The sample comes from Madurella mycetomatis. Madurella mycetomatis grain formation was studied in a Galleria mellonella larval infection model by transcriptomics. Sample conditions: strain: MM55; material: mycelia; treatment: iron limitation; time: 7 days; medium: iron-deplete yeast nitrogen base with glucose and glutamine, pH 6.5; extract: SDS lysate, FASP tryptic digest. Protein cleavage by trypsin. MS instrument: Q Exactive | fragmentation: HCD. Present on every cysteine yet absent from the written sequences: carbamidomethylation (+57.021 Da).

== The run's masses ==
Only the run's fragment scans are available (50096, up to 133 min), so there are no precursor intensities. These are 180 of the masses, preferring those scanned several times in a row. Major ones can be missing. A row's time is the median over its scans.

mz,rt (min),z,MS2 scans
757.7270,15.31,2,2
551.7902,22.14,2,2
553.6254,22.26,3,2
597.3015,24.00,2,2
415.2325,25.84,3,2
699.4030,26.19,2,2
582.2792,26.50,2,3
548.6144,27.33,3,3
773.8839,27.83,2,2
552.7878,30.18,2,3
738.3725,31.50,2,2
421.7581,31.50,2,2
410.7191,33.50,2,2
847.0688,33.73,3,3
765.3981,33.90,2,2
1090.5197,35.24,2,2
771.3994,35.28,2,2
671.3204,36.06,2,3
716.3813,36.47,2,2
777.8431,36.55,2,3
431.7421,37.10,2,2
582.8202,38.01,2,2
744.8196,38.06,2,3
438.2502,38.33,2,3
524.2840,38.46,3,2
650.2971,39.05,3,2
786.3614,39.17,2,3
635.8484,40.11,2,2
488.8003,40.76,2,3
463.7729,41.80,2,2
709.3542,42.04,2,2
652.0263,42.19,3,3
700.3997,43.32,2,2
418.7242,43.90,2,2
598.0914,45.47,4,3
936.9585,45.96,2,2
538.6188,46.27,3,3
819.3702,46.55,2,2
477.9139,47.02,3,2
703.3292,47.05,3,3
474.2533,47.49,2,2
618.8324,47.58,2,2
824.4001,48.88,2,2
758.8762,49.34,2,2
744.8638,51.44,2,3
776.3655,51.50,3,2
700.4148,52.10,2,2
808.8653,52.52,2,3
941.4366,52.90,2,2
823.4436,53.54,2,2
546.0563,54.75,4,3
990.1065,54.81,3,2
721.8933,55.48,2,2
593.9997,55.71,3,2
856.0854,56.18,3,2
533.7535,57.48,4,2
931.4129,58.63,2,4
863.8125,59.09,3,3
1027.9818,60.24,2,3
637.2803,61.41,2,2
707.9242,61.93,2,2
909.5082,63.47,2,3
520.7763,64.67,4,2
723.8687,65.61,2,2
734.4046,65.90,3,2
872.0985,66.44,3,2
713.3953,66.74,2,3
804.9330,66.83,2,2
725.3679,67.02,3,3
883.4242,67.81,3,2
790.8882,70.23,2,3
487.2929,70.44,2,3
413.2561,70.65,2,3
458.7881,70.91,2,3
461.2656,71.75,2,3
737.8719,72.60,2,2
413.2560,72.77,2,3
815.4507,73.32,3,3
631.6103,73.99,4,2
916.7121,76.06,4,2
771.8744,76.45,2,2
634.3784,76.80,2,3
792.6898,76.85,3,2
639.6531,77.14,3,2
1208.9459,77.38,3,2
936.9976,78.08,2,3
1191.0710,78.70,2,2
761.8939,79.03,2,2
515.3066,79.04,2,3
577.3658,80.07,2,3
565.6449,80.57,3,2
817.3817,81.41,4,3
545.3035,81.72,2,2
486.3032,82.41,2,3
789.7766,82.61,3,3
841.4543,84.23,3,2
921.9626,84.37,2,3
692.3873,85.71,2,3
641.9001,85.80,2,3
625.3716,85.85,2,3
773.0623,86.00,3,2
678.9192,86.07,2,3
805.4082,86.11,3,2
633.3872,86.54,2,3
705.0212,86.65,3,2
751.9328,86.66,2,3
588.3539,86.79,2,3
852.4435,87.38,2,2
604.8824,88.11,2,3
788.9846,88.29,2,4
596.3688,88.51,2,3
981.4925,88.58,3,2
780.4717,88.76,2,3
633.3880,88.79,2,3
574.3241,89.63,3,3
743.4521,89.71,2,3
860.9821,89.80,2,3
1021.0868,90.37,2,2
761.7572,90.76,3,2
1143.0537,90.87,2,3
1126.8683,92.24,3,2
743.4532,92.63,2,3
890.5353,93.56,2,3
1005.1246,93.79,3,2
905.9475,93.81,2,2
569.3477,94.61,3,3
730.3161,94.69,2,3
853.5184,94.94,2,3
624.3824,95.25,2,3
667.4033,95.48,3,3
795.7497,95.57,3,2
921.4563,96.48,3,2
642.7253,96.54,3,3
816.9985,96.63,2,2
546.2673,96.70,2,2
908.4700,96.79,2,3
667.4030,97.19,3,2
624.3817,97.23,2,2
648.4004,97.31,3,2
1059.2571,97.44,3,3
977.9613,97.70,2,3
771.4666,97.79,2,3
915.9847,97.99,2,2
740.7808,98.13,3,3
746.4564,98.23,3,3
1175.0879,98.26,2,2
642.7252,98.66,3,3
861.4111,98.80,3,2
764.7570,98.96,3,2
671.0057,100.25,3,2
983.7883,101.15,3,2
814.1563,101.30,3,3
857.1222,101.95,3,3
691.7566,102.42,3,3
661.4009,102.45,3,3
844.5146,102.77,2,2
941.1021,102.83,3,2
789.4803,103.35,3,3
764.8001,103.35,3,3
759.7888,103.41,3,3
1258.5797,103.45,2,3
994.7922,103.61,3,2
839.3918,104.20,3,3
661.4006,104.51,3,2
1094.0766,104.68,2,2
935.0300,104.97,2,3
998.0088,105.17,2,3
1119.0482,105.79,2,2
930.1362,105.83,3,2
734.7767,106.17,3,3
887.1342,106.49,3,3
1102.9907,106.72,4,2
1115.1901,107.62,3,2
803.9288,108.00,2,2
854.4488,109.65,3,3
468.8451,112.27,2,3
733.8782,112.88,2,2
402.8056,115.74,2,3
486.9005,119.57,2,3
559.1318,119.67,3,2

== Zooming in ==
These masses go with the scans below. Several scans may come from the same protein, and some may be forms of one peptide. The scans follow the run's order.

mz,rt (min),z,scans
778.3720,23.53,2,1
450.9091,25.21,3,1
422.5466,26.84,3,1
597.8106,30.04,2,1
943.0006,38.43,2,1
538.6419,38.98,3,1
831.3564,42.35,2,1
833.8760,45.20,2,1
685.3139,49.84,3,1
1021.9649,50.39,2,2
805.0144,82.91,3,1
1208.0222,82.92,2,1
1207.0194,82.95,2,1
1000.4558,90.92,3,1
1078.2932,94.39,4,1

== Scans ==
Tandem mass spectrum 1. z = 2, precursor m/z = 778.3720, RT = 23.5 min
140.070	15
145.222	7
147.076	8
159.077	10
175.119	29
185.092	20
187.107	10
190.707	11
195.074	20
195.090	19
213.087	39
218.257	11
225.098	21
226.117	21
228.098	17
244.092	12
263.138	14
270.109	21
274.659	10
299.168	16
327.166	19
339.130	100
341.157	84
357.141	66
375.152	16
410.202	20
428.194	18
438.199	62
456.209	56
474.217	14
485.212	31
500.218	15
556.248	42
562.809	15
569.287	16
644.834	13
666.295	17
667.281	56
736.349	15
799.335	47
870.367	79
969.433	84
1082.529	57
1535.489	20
Rank 1: ETGSVIVADQAGSHGQ (confident, 99%)
Protein: Choline-sulfatase (MMYC01_200246, A0A175WI42)
Ion assignments: y1 (147.076) | int(TG) (159.077) | int(SV) (187.107) | int(HG) (195.090) | b2-H2O (213.087) | int(SH) (225.098) | int(DQ) (244.092) | b3-H2O (270.109) | y3 (341.157) | b4-H2O (357.141) | b4 (375.152) | y4 (428.194) | b5-H2O (456.209) | b5 (474.217) | y5 (485.212) | y6 (556.248) | b6-H2O (569.287) | y7-H2O (666.295) | y7-NH3 (667.281) | y8 (799.335) | y9 (870.367) | y10 (969.433) | y11 (1082.529)

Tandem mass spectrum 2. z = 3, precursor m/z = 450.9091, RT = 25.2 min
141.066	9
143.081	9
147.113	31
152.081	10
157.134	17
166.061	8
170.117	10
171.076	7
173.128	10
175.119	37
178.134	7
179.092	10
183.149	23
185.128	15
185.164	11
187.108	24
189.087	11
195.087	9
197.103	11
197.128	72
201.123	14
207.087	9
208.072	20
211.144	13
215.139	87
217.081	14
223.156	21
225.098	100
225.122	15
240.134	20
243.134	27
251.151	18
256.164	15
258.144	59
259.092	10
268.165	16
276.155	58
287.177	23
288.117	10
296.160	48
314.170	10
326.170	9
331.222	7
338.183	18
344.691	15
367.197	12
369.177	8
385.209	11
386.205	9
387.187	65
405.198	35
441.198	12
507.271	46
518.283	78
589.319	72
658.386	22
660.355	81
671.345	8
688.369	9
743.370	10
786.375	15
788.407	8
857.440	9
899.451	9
Rank 1: SHIPLDDLERR (confident, 99%)
Protein: Choline-sulfatase (MMYC01_200246, A0A175WI42)
Ion assignments: y1 (175.119) | a2 (197.103) | b2-H2O (207.087) | b2 (225.098) | y4 2+ (287.177) | int(PLD) (326.170) | y2 (331.222) | b3 (338.183) | y5 2+ (344.691) | int(PLDD) (441.198) | y8 2+ (507.271) | y5-NH3 (671.345) | y5 (688.369) | y6-NH3 (786.375) | y7-NH3 (899.451)
Another precursor seems to contribute: ELAALEEK, 2+, precursor 451.75. Ions: y1 (147.113) | b2 (243.134) | y2 (276.155) | b3 (314.170) | b4 (385.209) | y3 (405.198) | y4 (518.283) | y5 (589.319) | y6 (660.355)

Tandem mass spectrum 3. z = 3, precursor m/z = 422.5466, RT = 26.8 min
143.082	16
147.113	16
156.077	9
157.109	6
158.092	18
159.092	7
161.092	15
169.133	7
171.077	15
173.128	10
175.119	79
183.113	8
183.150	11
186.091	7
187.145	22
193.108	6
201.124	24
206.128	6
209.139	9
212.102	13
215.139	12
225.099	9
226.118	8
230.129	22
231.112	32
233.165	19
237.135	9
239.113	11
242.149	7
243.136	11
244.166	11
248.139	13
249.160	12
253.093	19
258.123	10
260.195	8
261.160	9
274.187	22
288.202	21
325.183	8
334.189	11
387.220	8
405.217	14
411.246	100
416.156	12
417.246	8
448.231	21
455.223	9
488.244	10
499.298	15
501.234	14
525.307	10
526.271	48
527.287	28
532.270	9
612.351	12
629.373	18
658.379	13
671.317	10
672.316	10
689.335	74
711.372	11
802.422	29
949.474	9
Rank 1: STQFLYDHVR (confident, 99%)
Protein: Choline-sulfatase (MMYC01_200246, A0A175WI42)
Ion assignments: y1-H2O (157.109) | y1-NH3 (158.092) | a2 (161.092) | b2-H2O (171.077) | y1 (175.119) | y3 2+ (206.128) | int(HV-CO) (209.139) | int(DH-CO) (225.099) | int(FL-CO) (233.165) | int(HV) (237.135) | int(DH) (253.093) | int(FL) (261.160) | y2 (274.187) | y3 (411.246) | int(YDH) (416.156) | y4 (526.271) | y5-H2O (671.317) | y5-NH3 (672.316) | y5 (689.335) | y6 (802.422)

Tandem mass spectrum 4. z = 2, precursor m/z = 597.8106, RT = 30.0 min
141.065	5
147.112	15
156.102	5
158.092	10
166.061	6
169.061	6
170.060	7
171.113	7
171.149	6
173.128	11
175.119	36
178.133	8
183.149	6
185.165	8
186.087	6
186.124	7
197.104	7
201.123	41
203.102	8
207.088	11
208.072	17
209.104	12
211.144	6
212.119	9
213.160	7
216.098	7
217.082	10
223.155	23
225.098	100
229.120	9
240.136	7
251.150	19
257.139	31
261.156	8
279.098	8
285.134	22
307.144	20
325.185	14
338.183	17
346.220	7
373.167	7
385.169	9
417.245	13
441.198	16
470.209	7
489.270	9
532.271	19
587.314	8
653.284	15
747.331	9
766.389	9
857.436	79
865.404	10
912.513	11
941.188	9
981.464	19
Against scan 2, the neutral mass is about 156.10 Da lighter. The peaks in common include that scan's b2, b3 and y1. Shifted by that mass: that scan's y5 to 532.271 (y4 here).
Rank 1: SHIPLDDLER (probable, 85%)
Protein: Choline-sulfatase (MMYC01_200246, A0A175WI42)
Ion assignments: y1-NH3 (158.092) | y1 (175.119) | a2 (197.104) | b2-H2O (207.088) | b2 (225.098) | b3 (338.183) | y3 (417.245) | int(PLDD) (441.198) | y4 (532.271) | y7 (857.436)

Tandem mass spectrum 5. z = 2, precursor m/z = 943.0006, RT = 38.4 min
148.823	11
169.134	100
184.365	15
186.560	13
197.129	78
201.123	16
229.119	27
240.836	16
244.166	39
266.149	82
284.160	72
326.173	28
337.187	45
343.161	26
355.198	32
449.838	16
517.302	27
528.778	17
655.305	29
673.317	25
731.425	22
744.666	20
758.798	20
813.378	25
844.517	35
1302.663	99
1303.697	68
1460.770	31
Rank 1: EVPVSAPSASSAATITATPK (probable, 90%)
Protein: Choline-sulfatase (MMYC01_200246, A0A175WI42)
Ion assignments: a2 (201.123) | b2 (229.119) | y2 (244.166) | b3 (326.173) | y5 (517.302) | y7 (731.425) | y16 (1460.770)

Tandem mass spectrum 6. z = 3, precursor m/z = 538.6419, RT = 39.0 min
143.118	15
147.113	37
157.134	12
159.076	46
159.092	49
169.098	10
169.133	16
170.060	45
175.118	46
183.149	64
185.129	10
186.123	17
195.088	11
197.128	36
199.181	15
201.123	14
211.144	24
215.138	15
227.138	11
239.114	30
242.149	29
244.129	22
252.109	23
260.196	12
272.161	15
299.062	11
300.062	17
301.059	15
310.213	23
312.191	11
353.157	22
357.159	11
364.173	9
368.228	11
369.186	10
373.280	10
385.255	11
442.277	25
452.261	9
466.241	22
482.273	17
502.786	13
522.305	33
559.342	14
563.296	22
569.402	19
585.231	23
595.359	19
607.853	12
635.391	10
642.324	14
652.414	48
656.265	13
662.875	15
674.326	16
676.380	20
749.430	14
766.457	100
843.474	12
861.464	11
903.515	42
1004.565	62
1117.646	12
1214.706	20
Rank 1: SALQPITHNLPGPIR (confident, 99%)
Protein: Choline-sulfatase (MMYC01_200246, A0A175WI42)
Ion assignments: b2 (159.076) | y1 (175.118) | b3 (272.161) | int(PIT) (312.191) | int(THN) (353.157) | y3-NH3 (368.228) | y3 (385.255) | y4 (442.277) | y8 2+ (452.261) | int(ITHN) (466.241) | y9 2+ (502.786) | y5-NH3 (522.305) | int(PITHN) (563.296) | y11 2+ (607.853) | y6-NH3 (635.391) | y6 (652.414) | y12-H2O 2+ (662.875) | int(PITHNL) (676.380) | y7-NH3 (749.430) | y7 (766.457) | y8 (903.515) | y9 (1004.565) | y10 (1117.646) | y11 (1214.706)

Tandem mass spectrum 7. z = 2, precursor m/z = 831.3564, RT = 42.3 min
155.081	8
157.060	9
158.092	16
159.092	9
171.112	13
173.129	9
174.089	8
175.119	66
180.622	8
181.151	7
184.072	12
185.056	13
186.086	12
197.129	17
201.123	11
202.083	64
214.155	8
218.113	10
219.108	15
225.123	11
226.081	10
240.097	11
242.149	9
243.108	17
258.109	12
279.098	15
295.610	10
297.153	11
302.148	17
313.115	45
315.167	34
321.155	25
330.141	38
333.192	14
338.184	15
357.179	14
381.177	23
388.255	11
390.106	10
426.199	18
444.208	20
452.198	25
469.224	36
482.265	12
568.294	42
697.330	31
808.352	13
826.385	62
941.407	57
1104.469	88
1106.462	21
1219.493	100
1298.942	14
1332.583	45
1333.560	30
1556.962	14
Rank 1: SNQLDYDEEVMYR (confident, 99%)
Protein: Choline-sulfatase (MMYC01_200246, A0A175WI42)
Ion assignments: y1-NH3 (158.092) | a2 (174.089) | y1 (175.119) | b2-H2O (184.072) | b2-NH3 (185.056) | b2 (202.083) | int(QL-CO) (214.155) | int(QL) (242.149) | int(NQ) (243.108) | int(DY) (279.098) | a3 (302.148) | b3-NH3 (313.115) | y2-NH3 (321.155) | b3 (330.141) | y2 (338.184) | int(QLD) (357.179) | b4-NH3 (426.199) | y3-NH3 (452.198) | y3 (469.224) | y4 (568.294) | y5 (697.330) | y6 (826.385) | y7 (941.407) | y8 (1104.469) | y9 (1219.493) | y10 (1332.583)

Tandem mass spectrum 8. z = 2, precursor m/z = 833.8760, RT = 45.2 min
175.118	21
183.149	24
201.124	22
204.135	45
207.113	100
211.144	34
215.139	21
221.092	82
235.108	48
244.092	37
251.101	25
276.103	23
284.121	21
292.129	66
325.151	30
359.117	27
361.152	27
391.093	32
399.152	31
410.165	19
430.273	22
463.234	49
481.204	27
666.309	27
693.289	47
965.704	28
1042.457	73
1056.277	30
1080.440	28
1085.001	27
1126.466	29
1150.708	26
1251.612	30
Rank 1: AYYGAVSYVDDCVGK (probable, 85%)
Protein: Choline-sulfatase (MMYC01_200246, A0A175WI42)
Ion assignments: y2 (204.135) | a2 (207.113) | b2 (235.108) | int(YGA) (292.129) | int(DDC) (391.093) | y4 (463.234) | y6 (693.289) | y9 (1042.457)

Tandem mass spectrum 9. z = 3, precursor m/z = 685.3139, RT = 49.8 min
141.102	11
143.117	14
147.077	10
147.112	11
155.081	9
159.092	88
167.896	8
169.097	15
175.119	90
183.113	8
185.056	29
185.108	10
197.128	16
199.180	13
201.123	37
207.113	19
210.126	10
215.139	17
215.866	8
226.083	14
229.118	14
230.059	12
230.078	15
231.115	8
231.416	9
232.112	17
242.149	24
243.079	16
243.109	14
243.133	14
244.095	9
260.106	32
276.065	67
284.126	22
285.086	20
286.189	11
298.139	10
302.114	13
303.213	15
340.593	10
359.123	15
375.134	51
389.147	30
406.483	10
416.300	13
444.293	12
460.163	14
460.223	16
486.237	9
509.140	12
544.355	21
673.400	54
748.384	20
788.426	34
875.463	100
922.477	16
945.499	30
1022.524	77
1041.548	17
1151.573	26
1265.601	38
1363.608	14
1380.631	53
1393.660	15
Rank 1: VCDLWDNEFSDEQIKR (confident, 99%)
Protein: Choline-sulfatase (MMYC01_200246, A0A175WI42)
Ion assignments: imm(W) (159.092) | y1 (175.119) | int(DL-CO) (201.123) | int(NE-H2O) (226.083) | int(DL) (229.118) | int(DN) (230.078) | a2 (232.112) | int(QI) (242.149) | int(NE) (244.095) | b2 (260.106) | int(CD) (276.065) | y2-NH3 (286.189) | int(WD) (302.114) | y2 (303.213) | b3 (375.134) | int(CDL) (389.147) | y3 (416.300) | y4 (544.355) | y5 (673.400) | y6 (788.426) | y7 (875.463) | y8 (1022.524) | y9 (1151.573) | y10 (1265.601) | y11-NH3 (1363.608) | y11 (1380.631)

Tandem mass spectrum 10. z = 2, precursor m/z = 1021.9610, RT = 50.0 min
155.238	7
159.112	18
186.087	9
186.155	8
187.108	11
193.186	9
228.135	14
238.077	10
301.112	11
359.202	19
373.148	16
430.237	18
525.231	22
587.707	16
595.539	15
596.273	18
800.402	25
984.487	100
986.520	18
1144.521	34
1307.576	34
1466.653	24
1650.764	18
Rank 1: SVQFDSAYCPSPLCAPSR with an M+1 precursor (probable, 90%)
Protein: Choline-sulfatase (MMYC01_200246, A0A175WI42)
Ion assignments: a2 (159.112) | b2 (187.108) | int(VQ) (228.135) | y3 (359.202) | y4 (430.237) | y7 (800.402) | y9 (984.487) | y10 (1144.521) | y11 (1307.576)

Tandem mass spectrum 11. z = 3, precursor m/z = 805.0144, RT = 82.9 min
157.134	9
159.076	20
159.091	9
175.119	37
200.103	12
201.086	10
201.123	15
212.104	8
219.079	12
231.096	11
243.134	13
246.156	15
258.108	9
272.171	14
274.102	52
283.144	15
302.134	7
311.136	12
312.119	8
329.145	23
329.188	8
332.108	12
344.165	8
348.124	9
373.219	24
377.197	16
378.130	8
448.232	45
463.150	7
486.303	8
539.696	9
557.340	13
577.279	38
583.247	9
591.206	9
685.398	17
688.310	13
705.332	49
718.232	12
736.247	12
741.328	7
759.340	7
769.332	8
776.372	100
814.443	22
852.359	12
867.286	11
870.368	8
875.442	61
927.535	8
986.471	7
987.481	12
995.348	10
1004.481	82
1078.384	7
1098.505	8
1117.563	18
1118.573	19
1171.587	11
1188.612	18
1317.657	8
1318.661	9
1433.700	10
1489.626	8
Rank 1: SADMTDDMQTEAIEVAQEAMAR (confident, 99%)
Protein: Dynein light chain (MMYC01_202897, A0A175W9N0)
Ion assignments: b2 (159.076) | y1 (175.119) | int(AQ) (200.103) | int(EA) (201.086) | int(TE) (231.096) | int(IE) (243.134) | y2 (246.156) | int(QE) (258.108) | b3 (274.102) | int(TEA) (302.134) | int(AQE-H2O) (311.136) | int(AQE) (329.145) | int(TDD) (332.108) | y6-H2O 2+ (344.165) | int(DMT) (348.124) | y3 (377.197) | y4 (448.232) | int(DMTD) (463.150) | y5 (577.279) | y6-NH3 (688.310) | y6 (705.332) | b7-H2O (718.232) | b7 (736.247) | y7-NH3 (759.340) | y7 (776.372) | b8 (867.286) | y8 (875.442) | y9-H2O (986.471) | b9 (995.348) | y9 (1004.481) | b10-H2O (1078.384) | y10 (1117.563) | y10 M+1 (1118.573) | y11-NH3 (1171.587) | y11 (1188.612) | y12 (1317.657) | y12 M+1 (1318.661)

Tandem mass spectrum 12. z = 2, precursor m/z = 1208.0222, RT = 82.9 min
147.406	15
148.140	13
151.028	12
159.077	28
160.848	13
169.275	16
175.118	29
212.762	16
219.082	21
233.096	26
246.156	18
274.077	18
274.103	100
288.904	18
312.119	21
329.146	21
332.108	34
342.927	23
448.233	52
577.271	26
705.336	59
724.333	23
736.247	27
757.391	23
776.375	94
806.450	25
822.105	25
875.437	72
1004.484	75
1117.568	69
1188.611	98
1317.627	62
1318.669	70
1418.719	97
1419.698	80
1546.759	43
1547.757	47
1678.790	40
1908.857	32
Rank 1: SADMTDDMQTEAIEVAQEAMAR with an M+2 precursor (confident, 98%)
Protein: Dynein light chain (MMYC01_202897, A0A175W9N0)
Ion assignments: b2 (159.077) | y1 (175.118) | int(MT) (233.096) | y2 (246.156) | b3 (274.103) | int(AQE) (329.146) | int(TDD) (332.108) | y4 (448.233) | y5 (577.271) | y6 (705.336) | b7 (736.247) | y7 (776.375) | y8 (875.437) | y9 (1004.484) | y10 (1117.568) | y11 (1188.611) | y12 (1317.627) | y13 (1418.719) | y14 (1546.759) | y14 M+1 (1547.757)

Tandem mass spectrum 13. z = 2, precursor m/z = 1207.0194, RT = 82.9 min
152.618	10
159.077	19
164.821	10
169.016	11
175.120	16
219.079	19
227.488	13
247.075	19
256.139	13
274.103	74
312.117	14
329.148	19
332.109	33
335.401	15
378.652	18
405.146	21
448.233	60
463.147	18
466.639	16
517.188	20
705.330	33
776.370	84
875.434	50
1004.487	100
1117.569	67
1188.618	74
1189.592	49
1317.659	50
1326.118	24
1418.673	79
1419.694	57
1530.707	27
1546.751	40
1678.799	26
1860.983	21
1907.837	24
Same neutral mass as scan 11, in a different charge state and at about the same time. Shared peaks include scan 11's y4, y6, y7, y8, y9, y10, y11 and y12.
Rank 1: SADMTDDMQTEAIEVAQEAMAR (confident, 99%)
Protein: Dynein light chain (MMYC01_202897, A0A175W9N0)
Ion assignments: b2 (159.077) | y1 (175.120) | int(DM-CO) (219.079) | int(DM) (247.075) | b3 (274.103) | int(AQE) (329.148) | int(TDD) (332.109) | b4 (405.146) | y4 (448.233) | int(DMTD) (463.147) | y6 (705.330) | y7 (776.370) | y8 (875.434) | y9 (1004.487) | y10 (1117.569) | y11 (1188.618) | y12 (1317.659) | y13 (1418.673) | y14 (1546.751) | y17 (1907.837)

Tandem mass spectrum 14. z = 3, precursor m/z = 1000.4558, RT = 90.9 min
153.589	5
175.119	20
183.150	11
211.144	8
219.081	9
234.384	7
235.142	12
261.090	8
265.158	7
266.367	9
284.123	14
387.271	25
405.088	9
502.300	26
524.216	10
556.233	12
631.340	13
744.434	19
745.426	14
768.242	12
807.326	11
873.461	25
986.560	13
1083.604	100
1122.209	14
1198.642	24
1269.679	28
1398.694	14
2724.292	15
Rank 1: YVTCPADGSQLYDMEADPLELEDLVR (confident, 99%)
Protein: Choline-sulfatase (MMYC01_200246, A0A175WI42)
Ion assignments: y1 (175.119) | int(PL-CO) (183.150) | int(PL) (211.144) | a2 (235.142) | int(ME) (261.090) | int(PAD) (284.123) | y3 (387.271) | y4 (502.300) | b4 (524.216) | int(PADGSQ) (556.233) | y5 (631.340) | y6 (744.434) | b7 (807.326) | y7 (873.461) | y8 (986.560) | y9 (1083.604) | y10 (1198.642) | y11 (1269.679) | y12 (1398.694)

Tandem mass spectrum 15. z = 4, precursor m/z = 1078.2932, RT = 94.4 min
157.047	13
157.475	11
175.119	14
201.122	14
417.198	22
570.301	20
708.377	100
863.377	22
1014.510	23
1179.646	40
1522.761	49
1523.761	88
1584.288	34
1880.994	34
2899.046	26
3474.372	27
Rank 1: VTSNVSTLDILPTMCDLAGTKPDPFLPMDGTSLLPHLEGR with an M+1 precursor (possible, 50%) / VTSN[Deamidated]VSTLDILPTMCDLAGTKPDPFLPMDGTSLLPHLEGR (unlikely, 10%)
The extra dalton could be deamidation or an isotope peak.
Protein: Choline-sulfatase (MMYC01_200246, A0A175WI42), if the peptide is right
Ion assignments (top candidate): y1 (175.119) | b2 (201.122) | int(STLD) (417.198) | y6 (708.377) | y11 (1179.646) | y14 (1522.761) | y14 M+1 (1523.761)

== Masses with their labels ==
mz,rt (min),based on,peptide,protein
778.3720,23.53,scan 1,ETGSVIVADQAGSHGQ,Choline-sulfatase (A0A175WI42)
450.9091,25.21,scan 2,SHIPLDDLERR,Choline-sulfatase (A0A175WI42)
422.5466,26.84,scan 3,STQFLYDHVR,Choline-sulfatase (A0A175WI42)
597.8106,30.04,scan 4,SHIPLDDLER,Choline-sulfatase (A0A175WI42)
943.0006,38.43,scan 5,EVPVSAPSASSAATITATPK,Choline-sulfatase (A0A175WI42)
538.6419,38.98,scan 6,SALQPITHNLPGPIR,Choline-sulfatase (A0A175WI42)
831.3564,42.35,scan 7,SNQLDYDEEVMYR,Choline-sulfatase (A0A175WI42)
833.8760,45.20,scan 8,AYYGAVSYVDDCVGK,Choline-sulfatase (A0A175WI42)
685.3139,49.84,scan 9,VCDLWDNEFSDEQIKR,Choline-sulfatase (A0A175WI42)
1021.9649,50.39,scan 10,SVQFDSAYCPSPLCAPSR with an M+1 precursor,Choline-sulfatase (A0A175WI42)
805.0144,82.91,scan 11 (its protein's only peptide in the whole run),SADMTDDMQTEAIEVAQEAMAR,Dynein light chain (A0A175W9N0) (rests on one peptide)
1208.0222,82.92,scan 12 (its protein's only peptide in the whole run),SADMTDDMQTEAIEVAQEAMAR with an M+2 precursor,Dynein light chain (A0A175W9N0) (rests on one peptide)
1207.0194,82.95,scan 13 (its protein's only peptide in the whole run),SADMTDDMQTEAIEVAQEAMAR,Dynein light chain (A0A175W9N0) (rests on one peptide)
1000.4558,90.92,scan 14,YVTCPADGSQLYDMEADPLELEDLVR,Choline-sulfatase (A0A175WI42)
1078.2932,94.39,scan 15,VTSNVSTLDILPTMCDLAGTKPDPFLPMDGTSLLPHLEGR with an M+1 precursor (uncertain),"Choline-sulfatase (A0A175WI42), if the peptide is right"

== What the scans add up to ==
- Scans 1, 2, 3, 4, 5, 6, 7, 8, 9, 10 and 14: 11 peptides of Choline-sulfatase (MMYC01_200246, A0A175WI42). These scans cover residues 6-20, 258-277, 339-356, 455-477, 535-550, 554-568, 697-722, 793-803 and 815-830 of its 830 residues. Scan 15 may belong here too.